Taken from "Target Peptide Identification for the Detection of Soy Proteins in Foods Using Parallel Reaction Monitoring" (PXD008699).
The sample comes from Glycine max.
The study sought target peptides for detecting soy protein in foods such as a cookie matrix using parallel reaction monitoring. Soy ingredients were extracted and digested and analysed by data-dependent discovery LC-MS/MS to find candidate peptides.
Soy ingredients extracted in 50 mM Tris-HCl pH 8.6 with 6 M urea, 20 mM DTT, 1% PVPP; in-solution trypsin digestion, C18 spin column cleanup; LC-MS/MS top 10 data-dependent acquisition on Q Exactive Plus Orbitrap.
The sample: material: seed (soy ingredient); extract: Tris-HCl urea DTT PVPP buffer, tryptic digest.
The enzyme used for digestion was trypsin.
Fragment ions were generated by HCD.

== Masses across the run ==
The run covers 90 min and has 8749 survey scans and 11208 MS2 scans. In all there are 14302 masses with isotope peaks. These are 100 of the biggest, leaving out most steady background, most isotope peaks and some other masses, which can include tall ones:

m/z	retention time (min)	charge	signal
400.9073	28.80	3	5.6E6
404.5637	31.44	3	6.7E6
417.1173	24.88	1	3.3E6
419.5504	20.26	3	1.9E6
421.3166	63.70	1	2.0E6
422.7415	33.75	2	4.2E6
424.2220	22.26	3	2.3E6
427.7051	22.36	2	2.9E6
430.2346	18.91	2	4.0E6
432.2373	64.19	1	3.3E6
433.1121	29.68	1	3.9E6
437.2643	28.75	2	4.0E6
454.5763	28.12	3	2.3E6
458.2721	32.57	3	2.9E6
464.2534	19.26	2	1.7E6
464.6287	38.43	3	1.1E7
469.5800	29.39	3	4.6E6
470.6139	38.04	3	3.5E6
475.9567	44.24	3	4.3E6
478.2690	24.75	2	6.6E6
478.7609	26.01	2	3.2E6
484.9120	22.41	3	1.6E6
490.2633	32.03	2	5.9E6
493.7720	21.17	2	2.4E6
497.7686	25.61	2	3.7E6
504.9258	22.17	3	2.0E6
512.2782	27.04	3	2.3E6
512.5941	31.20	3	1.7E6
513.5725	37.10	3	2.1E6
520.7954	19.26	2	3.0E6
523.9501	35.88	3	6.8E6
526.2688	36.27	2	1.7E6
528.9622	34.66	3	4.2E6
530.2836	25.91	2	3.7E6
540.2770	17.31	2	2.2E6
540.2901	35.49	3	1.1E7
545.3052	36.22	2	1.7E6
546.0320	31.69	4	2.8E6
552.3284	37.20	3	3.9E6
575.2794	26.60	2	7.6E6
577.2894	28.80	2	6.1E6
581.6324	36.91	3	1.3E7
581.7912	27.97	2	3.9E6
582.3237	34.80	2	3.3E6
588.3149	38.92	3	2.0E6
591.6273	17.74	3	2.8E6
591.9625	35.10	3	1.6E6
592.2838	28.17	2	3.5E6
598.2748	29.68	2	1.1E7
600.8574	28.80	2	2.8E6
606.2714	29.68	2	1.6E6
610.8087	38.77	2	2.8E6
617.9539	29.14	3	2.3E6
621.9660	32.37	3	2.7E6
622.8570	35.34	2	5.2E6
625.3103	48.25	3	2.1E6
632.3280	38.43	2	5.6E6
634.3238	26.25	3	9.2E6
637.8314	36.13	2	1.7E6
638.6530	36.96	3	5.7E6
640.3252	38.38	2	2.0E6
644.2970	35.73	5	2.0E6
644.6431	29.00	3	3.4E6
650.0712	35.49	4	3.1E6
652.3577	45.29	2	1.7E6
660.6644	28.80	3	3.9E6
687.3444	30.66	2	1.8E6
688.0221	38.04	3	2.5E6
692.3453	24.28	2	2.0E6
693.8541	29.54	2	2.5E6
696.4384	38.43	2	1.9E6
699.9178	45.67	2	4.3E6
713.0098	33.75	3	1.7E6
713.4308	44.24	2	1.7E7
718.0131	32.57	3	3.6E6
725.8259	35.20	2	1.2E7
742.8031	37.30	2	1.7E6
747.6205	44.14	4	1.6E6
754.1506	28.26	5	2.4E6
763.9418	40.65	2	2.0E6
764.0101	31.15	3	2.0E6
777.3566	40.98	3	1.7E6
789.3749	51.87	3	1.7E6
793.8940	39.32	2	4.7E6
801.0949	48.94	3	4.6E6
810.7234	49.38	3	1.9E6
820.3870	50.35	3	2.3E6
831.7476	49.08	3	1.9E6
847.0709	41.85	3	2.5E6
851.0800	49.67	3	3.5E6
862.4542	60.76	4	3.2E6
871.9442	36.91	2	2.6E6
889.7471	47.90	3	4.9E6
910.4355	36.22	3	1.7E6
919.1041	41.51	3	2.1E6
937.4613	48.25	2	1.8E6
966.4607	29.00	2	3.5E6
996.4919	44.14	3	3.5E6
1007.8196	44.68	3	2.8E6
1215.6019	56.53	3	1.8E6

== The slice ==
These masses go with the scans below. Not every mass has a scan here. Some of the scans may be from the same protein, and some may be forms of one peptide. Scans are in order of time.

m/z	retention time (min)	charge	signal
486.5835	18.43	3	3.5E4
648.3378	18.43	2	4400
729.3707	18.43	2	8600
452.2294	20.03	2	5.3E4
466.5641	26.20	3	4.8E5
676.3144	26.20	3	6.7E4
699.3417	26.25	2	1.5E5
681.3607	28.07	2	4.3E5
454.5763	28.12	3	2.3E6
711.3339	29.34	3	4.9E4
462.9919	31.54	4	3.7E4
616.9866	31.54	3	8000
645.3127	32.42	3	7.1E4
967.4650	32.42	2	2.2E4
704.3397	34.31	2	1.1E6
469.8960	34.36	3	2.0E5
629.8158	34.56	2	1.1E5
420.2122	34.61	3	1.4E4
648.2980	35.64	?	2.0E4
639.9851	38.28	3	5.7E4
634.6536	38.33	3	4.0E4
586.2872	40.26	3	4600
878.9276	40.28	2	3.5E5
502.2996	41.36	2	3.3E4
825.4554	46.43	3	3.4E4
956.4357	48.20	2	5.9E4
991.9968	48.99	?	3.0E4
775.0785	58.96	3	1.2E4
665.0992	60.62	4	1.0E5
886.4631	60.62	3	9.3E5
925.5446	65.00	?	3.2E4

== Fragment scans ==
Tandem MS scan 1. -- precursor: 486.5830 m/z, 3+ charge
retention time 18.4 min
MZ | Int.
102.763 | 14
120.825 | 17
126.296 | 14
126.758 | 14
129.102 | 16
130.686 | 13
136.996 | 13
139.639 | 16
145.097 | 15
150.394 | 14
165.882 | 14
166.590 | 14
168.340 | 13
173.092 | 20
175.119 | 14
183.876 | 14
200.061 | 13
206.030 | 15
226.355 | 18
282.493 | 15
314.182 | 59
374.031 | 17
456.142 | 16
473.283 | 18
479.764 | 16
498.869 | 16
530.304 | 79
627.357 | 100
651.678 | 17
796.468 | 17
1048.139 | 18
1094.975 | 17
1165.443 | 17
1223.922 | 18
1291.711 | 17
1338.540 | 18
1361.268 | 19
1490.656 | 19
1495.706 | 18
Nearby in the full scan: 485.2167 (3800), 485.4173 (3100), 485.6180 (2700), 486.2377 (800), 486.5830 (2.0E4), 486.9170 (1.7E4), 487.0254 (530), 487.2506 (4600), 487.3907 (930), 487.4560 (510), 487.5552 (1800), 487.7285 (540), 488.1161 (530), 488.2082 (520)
Best hit: ATGKNETEPGGLGAR (confidence 90%)
Annotation: 175.119 is y1; 473.283 is y5; 530.304 is y6; 627.357 is y7; 314.182 is y7++; 173.092 is b2; 145.097 is a2

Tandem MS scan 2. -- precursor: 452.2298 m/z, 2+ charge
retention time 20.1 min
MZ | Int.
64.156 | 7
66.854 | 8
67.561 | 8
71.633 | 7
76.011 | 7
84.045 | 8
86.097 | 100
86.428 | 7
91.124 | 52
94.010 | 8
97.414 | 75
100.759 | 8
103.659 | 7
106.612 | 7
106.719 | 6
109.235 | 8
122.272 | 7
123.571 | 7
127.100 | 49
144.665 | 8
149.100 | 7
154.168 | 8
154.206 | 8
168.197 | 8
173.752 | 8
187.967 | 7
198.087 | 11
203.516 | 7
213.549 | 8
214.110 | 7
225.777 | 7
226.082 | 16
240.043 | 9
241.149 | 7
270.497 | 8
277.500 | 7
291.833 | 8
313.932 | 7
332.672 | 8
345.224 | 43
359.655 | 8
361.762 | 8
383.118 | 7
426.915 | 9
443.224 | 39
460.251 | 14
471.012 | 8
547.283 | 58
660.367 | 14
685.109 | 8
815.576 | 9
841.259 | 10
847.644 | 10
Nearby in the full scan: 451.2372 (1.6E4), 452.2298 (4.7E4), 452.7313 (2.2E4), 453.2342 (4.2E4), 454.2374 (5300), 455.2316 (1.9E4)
Best hit: QDISDVAR (confidence 99%)
Annotation: 345.224 is y3; 460.251 is y4; 547.283 is y5; 660.367 is y6; 226.082 is b2-H2O; 443.224 is parent-H2O++; 84.045 is imm(Q-NH3); 86.097 is imm(L/I)

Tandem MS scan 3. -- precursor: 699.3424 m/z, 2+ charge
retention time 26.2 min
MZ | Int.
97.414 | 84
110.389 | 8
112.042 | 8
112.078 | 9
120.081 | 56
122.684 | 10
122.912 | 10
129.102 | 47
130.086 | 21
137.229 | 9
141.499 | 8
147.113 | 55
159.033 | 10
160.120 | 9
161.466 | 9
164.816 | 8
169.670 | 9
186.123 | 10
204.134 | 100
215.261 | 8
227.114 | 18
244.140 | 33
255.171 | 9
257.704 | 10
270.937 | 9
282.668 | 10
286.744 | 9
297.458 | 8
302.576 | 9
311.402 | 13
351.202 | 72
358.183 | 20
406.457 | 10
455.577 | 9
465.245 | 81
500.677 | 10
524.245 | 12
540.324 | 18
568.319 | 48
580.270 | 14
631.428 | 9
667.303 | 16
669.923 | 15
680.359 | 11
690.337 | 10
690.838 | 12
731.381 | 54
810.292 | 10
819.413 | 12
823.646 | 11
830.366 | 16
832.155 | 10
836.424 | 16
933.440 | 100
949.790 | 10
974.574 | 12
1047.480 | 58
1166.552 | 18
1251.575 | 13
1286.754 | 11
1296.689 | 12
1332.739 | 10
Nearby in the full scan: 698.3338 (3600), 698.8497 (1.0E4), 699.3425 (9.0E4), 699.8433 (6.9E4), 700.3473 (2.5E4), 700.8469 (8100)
Best hit: SRNPIYSN(deam)NFGK (confidence 95%)
Annotation: 147.113 is y1; 204.134 is y2; 351.202 is y3; 465.245 is y4; 580.270 is y5; 667.303 is y6; 830.366 is y7; 244.140 is b2; 358.183 is b3; 568.319 is b5; 731.381 is b6; 933.440 is b8; 1047.480 is b9; 524.245 is b9++; 1251.575 is b11; 129.102 is y1-H2O; 130.086 is y1-NH3; 186.123 is y2-H2O; 227.114 is b2-NH3; 540.324 is a5; 690.337 is parent-H2O++; 120.081 is imm(F); 690.838 is parent-H2O++ isotope

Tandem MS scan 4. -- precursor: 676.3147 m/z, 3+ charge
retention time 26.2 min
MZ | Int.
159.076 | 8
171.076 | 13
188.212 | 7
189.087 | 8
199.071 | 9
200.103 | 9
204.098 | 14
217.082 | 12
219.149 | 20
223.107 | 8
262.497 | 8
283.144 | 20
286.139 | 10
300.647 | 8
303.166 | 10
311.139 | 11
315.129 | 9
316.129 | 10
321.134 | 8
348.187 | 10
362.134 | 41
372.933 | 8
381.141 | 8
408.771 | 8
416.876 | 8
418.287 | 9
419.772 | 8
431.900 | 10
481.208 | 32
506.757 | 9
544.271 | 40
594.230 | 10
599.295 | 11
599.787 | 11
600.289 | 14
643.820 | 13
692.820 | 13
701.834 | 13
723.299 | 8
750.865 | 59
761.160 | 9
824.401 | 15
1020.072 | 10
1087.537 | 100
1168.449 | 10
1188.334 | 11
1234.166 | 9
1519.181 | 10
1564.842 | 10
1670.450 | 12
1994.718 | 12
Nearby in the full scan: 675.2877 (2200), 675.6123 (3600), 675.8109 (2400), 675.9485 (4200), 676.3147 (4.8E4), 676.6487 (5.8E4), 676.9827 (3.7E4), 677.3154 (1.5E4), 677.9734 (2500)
Best hit: ESYFVDAQPQQKEEGSK(cam) (confidence 20%); alternatively ESYFVDAQPQQK(cam)EEGSK (confidence 5%); alternatively something else (confidence 75%)
These differ only in where the modification sits.
Annotation (best match): 348.187 is y3; 1087.537 is y9; 544.271 is y9++; 643.820 is y11++; 750.865 is y13++; 824.401 is y14++; 217.082 is b2; 599.295 is y10-H2O++; 599.787 is y10-NH3++; 692.820 is y12-NH3++; 199.071 is b2-H2O; 362.134 is b3-H2O; 723.299 is b6-H2O; 189.087 is a2; 200.103 is int AQ; 283.144 is int YF-CO; 286.139 is int VDA; 311.139 is int YF; 315.129 is int DAQ; 600.289 is y10-NH3++ isotope

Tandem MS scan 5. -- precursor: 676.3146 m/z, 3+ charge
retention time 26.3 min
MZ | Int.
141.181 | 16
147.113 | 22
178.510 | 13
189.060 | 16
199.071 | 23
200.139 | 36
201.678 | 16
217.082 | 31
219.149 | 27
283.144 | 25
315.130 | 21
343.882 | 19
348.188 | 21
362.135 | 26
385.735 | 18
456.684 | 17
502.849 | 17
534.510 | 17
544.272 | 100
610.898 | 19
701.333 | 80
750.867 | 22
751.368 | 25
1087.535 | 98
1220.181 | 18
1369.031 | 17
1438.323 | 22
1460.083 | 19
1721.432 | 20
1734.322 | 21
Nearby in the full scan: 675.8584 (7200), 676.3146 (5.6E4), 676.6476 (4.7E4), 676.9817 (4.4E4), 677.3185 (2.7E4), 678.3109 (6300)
Best hit: no confident match

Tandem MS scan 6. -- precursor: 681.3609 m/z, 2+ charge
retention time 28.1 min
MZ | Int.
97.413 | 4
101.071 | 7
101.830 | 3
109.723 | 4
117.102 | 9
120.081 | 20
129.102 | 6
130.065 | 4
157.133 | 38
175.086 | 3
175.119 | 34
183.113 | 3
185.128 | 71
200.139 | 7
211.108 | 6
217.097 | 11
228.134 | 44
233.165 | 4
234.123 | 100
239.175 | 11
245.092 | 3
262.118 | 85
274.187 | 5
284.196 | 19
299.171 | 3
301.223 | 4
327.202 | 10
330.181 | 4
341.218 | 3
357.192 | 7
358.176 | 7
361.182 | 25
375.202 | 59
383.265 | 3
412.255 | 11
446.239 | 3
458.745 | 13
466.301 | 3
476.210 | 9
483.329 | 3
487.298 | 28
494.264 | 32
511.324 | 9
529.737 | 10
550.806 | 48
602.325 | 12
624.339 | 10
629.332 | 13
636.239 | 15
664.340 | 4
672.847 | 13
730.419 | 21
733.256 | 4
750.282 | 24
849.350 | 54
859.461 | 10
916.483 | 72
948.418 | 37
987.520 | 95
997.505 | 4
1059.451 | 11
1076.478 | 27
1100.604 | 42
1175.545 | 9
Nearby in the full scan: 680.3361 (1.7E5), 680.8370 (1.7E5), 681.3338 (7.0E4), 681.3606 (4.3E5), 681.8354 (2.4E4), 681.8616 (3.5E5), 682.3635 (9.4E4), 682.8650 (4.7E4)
Best hit: NFLAGEKDNVVR (confidence 99%)
Annotation: 175.119 is y1; 274.187 is y2; 487.298 is y4; 602.325 is y5; 730.419 is y6; 859.461 is y7; 916.483 is y8; 458.745 is y8++; 987.520 is y9; 494.264 is y9++; 1100.604 is y10; 550.806 is y10++; 624.339 is y11++; 262.118 is b2; 375.202 is b3; 446.239 is b4; 245.092 is b2-NH3; 357.192 is b3-H2O; 358.176 is b3-NH3; 234.123 is a2; 672.847 is parent-NH3++; 120.081 is imm(F)
Apparently also in the isolation window: ALVQVVNC(cam)NGER [z=2] - 185.128 is b2; 284.196 is b3; 361.182 is y3; 412.255 is b4; 511.324 is b5

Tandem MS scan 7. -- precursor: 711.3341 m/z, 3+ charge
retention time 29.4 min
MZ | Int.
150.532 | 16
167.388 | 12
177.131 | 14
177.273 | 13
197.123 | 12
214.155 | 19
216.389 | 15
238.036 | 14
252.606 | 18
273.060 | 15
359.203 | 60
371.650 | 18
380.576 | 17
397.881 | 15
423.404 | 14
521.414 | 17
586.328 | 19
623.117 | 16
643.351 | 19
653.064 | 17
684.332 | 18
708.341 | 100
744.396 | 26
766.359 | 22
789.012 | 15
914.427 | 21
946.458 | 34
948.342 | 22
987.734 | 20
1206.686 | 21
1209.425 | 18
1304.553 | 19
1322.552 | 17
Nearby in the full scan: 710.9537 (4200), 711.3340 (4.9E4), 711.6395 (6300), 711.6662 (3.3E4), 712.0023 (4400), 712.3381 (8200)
Best hit: QLNM(ox)VDPDEKDSTGNLPSR (confidence 90%)
Annotation: 359.203 is y3; 586.328 is y5; 643.351 is y6; 744.396 is y7; 946.458 is y9; 708.341 is y13++; 214.155 is a2

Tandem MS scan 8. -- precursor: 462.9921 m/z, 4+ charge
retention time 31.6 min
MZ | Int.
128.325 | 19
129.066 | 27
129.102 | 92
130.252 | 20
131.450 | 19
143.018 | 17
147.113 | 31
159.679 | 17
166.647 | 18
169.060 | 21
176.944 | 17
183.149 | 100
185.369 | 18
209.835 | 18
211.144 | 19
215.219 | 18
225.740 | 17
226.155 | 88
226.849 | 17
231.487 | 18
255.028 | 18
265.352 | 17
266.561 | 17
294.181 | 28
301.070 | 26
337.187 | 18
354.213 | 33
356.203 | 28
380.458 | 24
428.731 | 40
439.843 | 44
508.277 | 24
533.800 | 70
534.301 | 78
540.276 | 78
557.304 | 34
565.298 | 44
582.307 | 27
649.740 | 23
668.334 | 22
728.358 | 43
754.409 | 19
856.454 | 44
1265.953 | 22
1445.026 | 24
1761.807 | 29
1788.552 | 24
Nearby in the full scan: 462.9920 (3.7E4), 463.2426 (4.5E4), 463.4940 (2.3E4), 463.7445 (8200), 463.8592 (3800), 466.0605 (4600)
Best hit: KPQGEQDPIKYGDVFK (confidence 99%)
Annotation: 147.113 is y1; 294.181 is y2; 508.277 is y4; 565.298 is y5; 728.358 is y6; 856.454 is y7; 428.731 is y7++; 533.800 is y9++; 356.203 is y9+++; 226.155 is b2; 354.213 is b3; 540.276 is b5; 668.334 is b6; 129.102 is y1-H2O; 582.307 is y10-H2O++; 337.187 is b3-NH3; 183.149 is int PI-CO; 211.144 is int PI; 534.301 is y9++ isotope

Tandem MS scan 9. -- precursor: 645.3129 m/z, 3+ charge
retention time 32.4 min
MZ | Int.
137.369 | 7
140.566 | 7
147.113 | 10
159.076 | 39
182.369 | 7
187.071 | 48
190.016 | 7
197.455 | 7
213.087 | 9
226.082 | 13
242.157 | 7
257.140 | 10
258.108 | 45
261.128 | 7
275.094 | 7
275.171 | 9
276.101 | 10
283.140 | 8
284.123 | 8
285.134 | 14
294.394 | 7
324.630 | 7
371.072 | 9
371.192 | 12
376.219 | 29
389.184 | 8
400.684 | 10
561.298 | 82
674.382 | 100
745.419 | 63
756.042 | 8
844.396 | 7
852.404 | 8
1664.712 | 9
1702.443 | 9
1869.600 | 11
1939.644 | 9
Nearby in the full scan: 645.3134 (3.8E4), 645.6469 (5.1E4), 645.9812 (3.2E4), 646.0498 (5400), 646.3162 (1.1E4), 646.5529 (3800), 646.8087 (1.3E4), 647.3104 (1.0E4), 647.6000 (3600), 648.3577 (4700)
Best hit: DAALM(ox)QATENQALGQTQK (confidence 99%)
Annotation: 147.113 is y1; 275.171 is y2; 376.219 is y3; 561.298 is y5; 674.382 is y6; 745.419 is y7; 187.071 is b2; 258.108 is b3; 371.192 is b4; 159.076 is a2; 261.128 is int LM(ox); 276.101 is int M(ox)Q; 389.184 is int LM(ox)Q

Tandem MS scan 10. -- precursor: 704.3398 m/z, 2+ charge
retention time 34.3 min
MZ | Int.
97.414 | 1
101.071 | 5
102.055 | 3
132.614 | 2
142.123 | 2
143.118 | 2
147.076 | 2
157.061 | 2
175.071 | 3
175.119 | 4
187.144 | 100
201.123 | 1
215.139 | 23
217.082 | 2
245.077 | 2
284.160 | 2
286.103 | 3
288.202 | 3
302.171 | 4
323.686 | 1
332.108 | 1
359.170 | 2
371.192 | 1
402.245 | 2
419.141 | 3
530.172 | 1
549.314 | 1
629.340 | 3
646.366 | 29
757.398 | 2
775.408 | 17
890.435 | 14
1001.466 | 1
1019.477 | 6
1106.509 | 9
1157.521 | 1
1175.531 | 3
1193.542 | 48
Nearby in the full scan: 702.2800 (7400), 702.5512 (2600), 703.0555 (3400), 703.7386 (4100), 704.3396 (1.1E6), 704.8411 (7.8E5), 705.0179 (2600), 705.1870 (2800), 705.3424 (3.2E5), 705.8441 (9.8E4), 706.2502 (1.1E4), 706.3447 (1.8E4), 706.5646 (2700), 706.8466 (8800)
Best hit: TISSEDEPFNLR (confidence 99%)
Annotation: 175.119 is y1; 288.202 is y2; 402.245 is y3; 549.314 is y4; 646.366 is y5; 775.408 is y6; 890.435 is y7; 1019.477 is y8; 1106.509 is y9; 1193.542 is y10; 215.139 is b2; 302.171 is b3; 629.340 is y5-NH3; 757.398 is y6-H2O; 1001.466 is y8-H2O; 1175.531 is y10-H2O; 284.160 is b3-H2O; 371.192 is b4-H2O; 187.144 is a2; 147.076 is int SS-CO; 157.061 is int SS-H2O; 175.071 is int SS; 201.123 is int IS; 217.082 is int SE; 245.077 is int ED; 332.108 is int SED; 359.170 is int PFN; 419.141 is int SSED; 102.055 is imm(E)

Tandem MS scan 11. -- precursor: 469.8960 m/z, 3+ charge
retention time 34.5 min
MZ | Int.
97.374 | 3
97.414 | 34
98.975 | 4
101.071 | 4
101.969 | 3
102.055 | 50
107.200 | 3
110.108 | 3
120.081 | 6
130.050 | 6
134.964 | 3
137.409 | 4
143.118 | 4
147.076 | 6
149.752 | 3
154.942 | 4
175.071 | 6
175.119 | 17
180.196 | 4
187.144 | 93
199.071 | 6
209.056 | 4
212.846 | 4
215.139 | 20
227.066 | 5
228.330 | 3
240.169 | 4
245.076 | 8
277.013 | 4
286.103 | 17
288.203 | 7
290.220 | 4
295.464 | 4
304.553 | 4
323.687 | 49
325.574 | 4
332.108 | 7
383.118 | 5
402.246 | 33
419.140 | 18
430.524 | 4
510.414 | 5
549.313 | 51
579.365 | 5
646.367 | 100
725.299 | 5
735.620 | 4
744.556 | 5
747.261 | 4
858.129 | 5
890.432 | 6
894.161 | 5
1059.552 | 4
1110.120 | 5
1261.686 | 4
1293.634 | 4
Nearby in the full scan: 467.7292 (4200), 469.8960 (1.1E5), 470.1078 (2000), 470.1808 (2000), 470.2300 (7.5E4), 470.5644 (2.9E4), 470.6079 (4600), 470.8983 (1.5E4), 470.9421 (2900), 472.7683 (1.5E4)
Same neutral mass as scan 10, at another charge and at about the same time. Shared peaks include that scan's b2, y1, y2, y3, y4, y5 and y7.
Best hit: TISSEDEPFNLR (confidence 99%)
Annotation: 175.119 is y1; 288.203 is y2; 402.246 is y3; 549.313 is y4; 646.367 is y5; 323.687 is y5++; 890.432 is y7; 215.139 is b2; 187.144 is a2; 147.076 is int SS-CO; 175.071 is int SS; 227.066 is int ED-H2O; 245.076 is int ED; 332.108 is int SED; 419.140 is int SSED; 102.055 is imm(E); 120.081 is imm(F)

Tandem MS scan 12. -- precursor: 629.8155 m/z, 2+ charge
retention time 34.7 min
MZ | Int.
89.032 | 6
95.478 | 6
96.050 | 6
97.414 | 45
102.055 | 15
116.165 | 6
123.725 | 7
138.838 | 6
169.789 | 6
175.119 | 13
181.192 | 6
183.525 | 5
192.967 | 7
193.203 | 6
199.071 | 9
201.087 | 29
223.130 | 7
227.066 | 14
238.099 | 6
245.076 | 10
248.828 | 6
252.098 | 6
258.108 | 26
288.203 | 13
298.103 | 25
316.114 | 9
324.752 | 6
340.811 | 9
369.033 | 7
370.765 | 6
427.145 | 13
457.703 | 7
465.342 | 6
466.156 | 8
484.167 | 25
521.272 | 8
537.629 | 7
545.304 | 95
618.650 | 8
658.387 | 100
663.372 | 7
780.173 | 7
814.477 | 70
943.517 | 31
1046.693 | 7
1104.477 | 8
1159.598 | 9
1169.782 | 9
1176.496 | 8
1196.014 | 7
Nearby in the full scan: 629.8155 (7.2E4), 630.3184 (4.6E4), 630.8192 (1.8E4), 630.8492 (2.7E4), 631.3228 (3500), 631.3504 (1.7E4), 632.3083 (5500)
Best hit: EDAEGVIGAELR (confidence 99%)
Annotation: 175.119 is y1; 288.203 is y2; 545.304 is y5; 658.387 is y6; 814.477 is y8; 943.517 is y9; 245.076 is b2; 316.114 is b3; 227.066 is b2-H2O; 298.103 is b3-H2O; 427.145 is b4-H2O; 484.167 is b5-H2O; 102.055 is a1; 201.087 is int AE; 258.108 is int AEG

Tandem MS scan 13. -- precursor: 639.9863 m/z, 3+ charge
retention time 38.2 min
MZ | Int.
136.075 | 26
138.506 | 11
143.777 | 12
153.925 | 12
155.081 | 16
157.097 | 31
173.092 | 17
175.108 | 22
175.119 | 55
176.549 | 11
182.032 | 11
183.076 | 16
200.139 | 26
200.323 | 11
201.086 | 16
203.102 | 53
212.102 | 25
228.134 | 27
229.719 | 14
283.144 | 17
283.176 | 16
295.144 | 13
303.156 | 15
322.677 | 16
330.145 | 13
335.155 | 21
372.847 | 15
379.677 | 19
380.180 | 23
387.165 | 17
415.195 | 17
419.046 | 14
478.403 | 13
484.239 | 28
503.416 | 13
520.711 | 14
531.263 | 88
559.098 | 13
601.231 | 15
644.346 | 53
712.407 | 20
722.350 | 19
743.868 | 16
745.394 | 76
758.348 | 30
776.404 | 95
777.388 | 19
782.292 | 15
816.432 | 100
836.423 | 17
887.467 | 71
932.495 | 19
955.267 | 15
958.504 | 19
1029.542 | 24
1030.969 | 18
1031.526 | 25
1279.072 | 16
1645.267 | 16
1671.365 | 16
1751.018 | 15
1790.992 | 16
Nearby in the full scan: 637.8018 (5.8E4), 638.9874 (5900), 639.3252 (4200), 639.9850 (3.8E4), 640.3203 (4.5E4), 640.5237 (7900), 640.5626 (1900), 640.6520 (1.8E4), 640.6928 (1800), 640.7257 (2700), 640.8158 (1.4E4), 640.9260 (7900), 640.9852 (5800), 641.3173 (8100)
Best hit: TTPGGVAASM(ox)AAAATLNQNR (confidence 85%); alternatively something else (confidence 15%)
Annotation: 175.119 is y1; 531.263 is y4; 644.346 is y5; 322.677 is y5++; 745.394 is y6; 816.432 is y7; 887.467 is y8; 958.504 is y9; 1029.542 is y10; 203.102 is b2; 743.868 is y15-H2O++; 175.108 is a2; 212.102 is int PGG; 228.134 is int GVA

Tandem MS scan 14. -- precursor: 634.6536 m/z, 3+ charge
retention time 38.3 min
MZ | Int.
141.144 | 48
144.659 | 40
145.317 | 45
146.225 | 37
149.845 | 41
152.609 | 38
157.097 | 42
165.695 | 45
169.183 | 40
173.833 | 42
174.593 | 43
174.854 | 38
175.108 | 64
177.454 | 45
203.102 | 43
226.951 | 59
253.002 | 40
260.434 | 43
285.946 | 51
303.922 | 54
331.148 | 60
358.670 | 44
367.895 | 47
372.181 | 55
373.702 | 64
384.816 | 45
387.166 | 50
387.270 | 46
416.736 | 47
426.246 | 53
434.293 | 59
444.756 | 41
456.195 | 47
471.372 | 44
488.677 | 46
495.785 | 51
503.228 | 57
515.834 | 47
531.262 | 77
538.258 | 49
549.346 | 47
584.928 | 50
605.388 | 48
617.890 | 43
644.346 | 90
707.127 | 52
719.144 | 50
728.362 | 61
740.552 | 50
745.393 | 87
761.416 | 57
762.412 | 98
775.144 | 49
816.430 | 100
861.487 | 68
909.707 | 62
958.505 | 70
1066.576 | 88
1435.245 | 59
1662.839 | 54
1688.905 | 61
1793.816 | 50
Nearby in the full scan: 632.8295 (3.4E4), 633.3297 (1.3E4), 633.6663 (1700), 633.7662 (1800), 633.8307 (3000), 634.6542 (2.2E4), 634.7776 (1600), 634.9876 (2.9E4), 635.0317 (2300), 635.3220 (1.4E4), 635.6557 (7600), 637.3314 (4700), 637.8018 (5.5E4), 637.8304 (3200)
Relative to scan 13, the neutral mass is about 16.00 Da lighter. The peaks in common include that scan's b2, y4, y5, y6, y7 and y9.
Best hit: TTPGGVAASMAAAATLNQNR (confidence 90%)
Annotation: 531.262 is y4; 644.346 is y5; 745.393 is y6; 816.430 is y7; 958.505 is y9; 203.102 is b2; 728.362 is y6-NH3; 175.108 is a2

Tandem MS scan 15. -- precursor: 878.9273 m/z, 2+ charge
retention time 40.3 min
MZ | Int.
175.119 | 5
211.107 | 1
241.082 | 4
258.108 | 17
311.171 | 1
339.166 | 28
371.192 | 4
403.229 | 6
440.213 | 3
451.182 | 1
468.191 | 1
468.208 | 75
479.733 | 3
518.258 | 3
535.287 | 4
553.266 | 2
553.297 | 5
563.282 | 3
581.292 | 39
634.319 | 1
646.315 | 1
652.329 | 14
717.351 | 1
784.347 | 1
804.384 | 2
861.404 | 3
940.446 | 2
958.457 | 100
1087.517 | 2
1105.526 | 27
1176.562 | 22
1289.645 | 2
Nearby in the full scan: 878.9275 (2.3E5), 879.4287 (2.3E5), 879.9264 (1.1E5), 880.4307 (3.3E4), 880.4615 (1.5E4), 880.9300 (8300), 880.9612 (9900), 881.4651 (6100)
Best hit: (pyro)-QVQELAFPGSAQDVER (confidence 99%)
Annotation: 175.119 is y1; 403.229 is y3; 518.258 is y4; 646.315 is y5; 717.351 is y6; 804.384 is y7; 861.404 is y8; 958.457 is y9; 479.733 is y9++; 1105.526 is y10; 553.266 is y10++; 1176.562 is y11; 1289.645 is y12; 211.107 is b2; 339.166 is b3; 468.208 is b4; 581.292 is b5; 652.329 is b6; 940.446 is y9-H2O; 1087.517 is y10-H2O; 451.182 is b4-NH3; 563.282 is b5-H2O; 634.319 is b6-H2O; 311.171 is a3; 440.213 is a4; 553.297 is a5; 258.108 is int QE; 371.192 is int QEL

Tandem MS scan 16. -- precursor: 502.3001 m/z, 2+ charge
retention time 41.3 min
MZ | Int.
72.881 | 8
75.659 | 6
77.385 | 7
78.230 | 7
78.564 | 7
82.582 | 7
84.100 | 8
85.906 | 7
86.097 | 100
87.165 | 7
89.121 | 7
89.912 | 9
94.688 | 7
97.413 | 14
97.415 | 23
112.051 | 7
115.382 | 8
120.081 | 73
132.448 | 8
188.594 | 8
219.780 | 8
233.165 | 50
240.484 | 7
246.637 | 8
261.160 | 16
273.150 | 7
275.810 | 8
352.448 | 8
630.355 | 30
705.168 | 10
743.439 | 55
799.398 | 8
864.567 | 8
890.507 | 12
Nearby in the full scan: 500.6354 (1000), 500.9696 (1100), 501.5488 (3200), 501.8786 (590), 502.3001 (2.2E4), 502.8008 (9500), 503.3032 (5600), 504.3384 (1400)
Best hit: IFLENVIR (confidence 55%); alternatively something else (confidence 45%)
Annotation: 630.355 is y5; 743.439 is y6; 890.507 is y7; 261.160 is b2; 233.165 is a2; 86.097 is imm(L/I); 120.081 is imm(F)

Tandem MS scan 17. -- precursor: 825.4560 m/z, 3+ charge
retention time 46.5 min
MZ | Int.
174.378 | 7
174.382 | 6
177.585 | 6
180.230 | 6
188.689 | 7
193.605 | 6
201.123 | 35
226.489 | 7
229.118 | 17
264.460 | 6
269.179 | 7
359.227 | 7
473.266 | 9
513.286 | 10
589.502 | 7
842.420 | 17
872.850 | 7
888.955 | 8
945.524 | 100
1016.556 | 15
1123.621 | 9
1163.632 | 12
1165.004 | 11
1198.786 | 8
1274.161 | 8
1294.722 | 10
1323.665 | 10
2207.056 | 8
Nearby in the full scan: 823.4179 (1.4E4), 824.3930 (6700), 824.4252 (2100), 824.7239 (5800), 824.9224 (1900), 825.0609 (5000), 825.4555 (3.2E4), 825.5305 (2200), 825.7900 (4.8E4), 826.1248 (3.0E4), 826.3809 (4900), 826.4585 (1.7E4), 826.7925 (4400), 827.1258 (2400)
Best hit: VETGVLKPGMVVTFAPTGLTTEVK (confidence 60%); alternatively something else (confidence 40%)
Annotation: 945.524 is y9; 473.266 is y9++; 1016.556 is y10; 1163.632 is y11; 1123.621 is y22++; 229.118 is b2; 201.123 is a2

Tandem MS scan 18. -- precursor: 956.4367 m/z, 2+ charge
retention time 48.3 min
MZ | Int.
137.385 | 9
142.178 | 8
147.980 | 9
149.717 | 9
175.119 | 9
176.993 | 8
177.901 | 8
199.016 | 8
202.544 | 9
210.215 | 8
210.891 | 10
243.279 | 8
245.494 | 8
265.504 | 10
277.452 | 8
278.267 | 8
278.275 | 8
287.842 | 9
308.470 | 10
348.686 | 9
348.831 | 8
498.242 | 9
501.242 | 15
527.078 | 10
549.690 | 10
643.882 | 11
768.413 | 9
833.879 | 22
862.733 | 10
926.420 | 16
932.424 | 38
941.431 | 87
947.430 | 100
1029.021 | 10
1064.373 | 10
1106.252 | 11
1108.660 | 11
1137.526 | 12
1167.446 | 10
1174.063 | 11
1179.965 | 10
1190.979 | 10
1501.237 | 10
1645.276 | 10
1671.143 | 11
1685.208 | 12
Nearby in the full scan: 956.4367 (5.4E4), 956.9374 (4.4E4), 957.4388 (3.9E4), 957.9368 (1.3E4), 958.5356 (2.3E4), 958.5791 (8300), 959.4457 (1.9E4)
Best hit: none found

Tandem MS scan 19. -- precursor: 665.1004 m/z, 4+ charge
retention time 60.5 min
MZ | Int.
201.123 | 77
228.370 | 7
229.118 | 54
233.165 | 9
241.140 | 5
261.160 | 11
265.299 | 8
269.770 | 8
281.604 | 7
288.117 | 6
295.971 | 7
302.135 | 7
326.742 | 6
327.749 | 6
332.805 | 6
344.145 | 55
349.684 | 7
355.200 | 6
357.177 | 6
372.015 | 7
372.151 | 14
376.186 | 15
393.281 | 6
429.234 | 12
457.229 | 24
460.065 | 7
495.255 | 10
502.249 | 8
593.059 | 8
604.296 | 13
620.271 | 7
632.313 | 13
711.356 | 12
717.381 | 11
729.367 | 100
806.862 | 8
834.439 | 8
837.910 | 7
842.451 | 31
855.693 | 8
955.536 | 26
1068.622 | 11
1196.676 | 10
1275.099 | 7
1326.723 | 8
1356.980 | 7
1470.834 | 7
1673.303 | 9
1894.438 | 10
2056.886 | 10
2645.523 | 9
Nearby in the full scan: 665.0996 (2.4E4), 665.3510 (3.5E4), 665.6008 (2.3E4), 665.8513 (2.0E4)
Best hit: DLDIFLSSVDINEGALLLPHFNSK (confidence 99%)
Annotation: 495.255 is y4; 632.313 is y5; 729.367 is y6; 842.451 is y7; 955.536 is y8; 1068.622 is y9; 1196.676 is y11; 834.439 is y15++; 229.118 is b2; 344.145 is b3; 457.229 is b4; 604.296 is b5; 717.381 is b6; 711.356 is y6-H2O; 201.123 is a2; 429.234 is a4; 233.165 is int IF-CO; 261.160 is int IF; 302.135 is int SVD; 357.177 is int INE; 372.151 is int NEGA; 376.186 is int DIF

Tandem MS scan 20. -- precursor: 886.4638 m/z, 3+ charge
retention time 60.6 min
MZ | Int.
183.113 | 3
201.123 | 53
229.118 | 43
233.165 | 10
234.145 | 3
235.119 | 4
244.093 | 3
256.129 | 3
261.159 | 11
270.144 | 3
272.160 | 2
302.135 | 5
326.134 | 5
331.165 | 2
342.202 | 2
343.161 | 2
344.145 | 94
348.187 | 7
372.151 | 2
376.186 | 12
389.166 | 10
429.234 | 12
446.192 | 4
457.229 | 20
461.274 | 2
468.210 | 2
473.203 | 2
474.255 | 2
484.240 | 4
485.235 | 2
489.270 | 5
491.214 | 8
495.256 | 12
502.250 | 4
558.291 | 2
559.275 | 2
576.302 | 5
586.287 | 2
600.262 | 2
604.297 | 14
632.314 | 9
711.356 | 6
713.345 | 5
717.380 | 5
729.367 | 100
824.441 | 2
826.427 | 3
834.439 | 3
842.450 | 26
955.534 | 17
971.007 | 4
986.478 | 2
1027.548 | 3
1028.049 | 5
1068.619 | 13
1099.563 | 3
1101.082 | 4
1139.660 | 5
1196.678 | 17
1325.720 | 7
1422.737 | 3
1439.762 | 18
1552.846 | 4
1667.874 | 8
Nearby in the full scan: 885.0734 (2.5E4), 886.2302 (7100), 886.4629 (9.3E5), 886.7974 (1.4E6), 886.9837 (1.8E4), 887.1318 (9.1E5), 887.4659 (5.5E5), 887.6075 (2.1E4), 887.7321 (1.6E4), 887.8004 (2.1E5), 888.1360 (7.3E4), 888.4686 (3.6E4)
Same neutral mass as scan 19, in a different charge state and at about the same time. Recurring here: scan 19's y4, y5, y6, y7, y8, y9, y11 and y15++.
Best hit: DLDIFLSSVDINEGALLLPHFNSK (confidence 99%)
Annotation: 234.145 is y2; 348.187 is y3; 495.256 is y4; 632.314 is y5; 729.367 is y6; 842.450 is y7; 955.534 is y8; 1068.619 is y9; 1139.660 is y10; 1196.678 is y11; 1325.720 is y12; 1439.762 is y13; 1552.846 is y14; 1667.874 is y15; 834.439 is y15++; 971.007 is y18++; 1027.548 is y19++; 1101.082 is y20++; 229.118 is b2; 344.145 is b3; 457.229 is b4; 604.297 is b5; 717.380 is b6; 711.356 is y6-H2O; 824.441 is y7-H2O; 1422.737 is y13-NH3; 326.134 is b3-H2O; 586.287 is b5-H2O; 201.123 is a2; 429.234 is a4; 576.302 is a5; 233.165 is int IF-CO; 235.119 is int PH; 244.093 is int NE; 261.159 is int IF; 302.135 is int SVD; 342.202 is int LDI; 343.161 is int DIN; 372.151 is int NEGA; 376.186 is int DIF; 389.166 is int SSVD; 461.274 is int IFLS; 489.270 is int LDIF; 1028.049 is y19++ isotope

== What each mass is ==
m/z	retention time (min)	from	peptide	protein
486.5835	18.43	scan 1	ATGKNETEPGGLGAR	SMP domain-containing protein (I1L849)
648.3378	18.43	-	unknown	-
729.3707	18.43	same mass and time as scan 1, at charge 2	ATGKNETEPGGLGAR	SMP domain-containing protein (I1L849)
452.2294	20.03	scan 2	QDISDVAR	SMP domain-containing protein (I1L849)
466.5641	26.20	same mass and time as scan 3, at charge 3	SRNPIYSN(deam)NFGK	CG-4
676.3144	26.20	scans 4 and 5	ESYFVDAQPQQKEEGSK(cam) (only a guess)	CG-4, if the peptide is right
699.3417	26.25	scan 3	SRNPIYSN(deam)NFGK	CG-4
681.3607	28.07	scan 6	NFLAGEKDNVVR	CG-4
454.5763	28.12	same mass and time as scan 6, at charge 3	NFLAGEKDNVVR	CG-4
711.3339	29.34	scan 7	QLNM(ox)VDPDEKDSTGNLPSR	Peroxiredoxin (I1KRJ7)
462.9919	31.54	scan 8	KPQGEQDPIKYGDVFK	SMP domain-containing protein (I1L849)
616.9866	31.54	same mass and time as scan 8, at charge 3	KPQGEQDPIKYGDVFK	SMP domain-containing protein (I1L849)
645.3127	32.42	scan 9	DAALM(ox)QATENQALGQTQK	SMP domain-containing protein (I1L849)
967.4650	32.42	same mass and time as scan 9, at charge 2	DAALM(ox)QATENQALGQTQK	SMP domain-containing protein (I1L849)
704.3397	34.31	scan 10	TISSEDEPFNLR	CG-4
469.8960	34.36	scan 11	TISSEDEPFNLR	CG-4
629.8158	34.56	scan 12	EDAEGVIGAELR	SMP domain-containing protein (I1L849)
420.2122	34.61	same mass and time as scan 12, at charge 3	EDAEGVIGAELR	SMP domain-containing protein (I1L849)
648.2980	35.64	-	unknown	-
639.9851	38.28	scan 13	TTPGGVAASM(ox)AAAATLNQNR	SMP domain-containing protein (I1L849)
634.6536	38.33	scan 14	TTPGGVAASMAAAATLNQNR	SMP domain-containing protein (I1L849)
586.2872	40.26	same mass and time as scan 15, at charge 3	(pyro)-QVQELAFPGSAQDVER	CG-4
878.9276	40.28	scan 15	(pyro)-QVQELAFPGSAQDVER	CG-4
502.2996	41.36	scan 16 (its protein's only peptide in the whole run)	IFLENVIR (uncertain)	Histone H4 (P0CG89), if the peptide is right (rests on one peptide)
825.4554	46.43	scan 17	VETGVLKPGMVVTFAPTGLTTEVK (uncertain)	TEFS1, if the peptide is right
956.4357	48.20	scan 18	unknown	-
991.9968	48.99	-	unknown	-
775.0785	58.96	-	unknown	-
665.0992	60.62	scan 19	DLDIFLSSVDINEGALLLPHFNSK	CG-4
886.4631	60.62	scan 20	DLDIFLSSVDINEGALLLPHFNSK	CG-4
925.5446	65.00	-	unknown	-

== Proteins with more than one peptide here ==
- Scans 1, 2, 8, 9, 12, 13 and 14: 6 peptides of SMP domain-containing protein (LOC100809281, I1L849). These scans cover residues 8-23, 37-54, 77-84, 166-180, 220-231 and 238-257 of its 262 residues.
- Scans 3, 6, 10, 11, 15, 19 and 20: 5 peptides of Beta-conglycinin beta subunit 2 (CG-4, F7J077). These scans cover residues 232-255, 269-292, 371-382 and 387-402 of its 439 residues. Scan 4 may belong here too.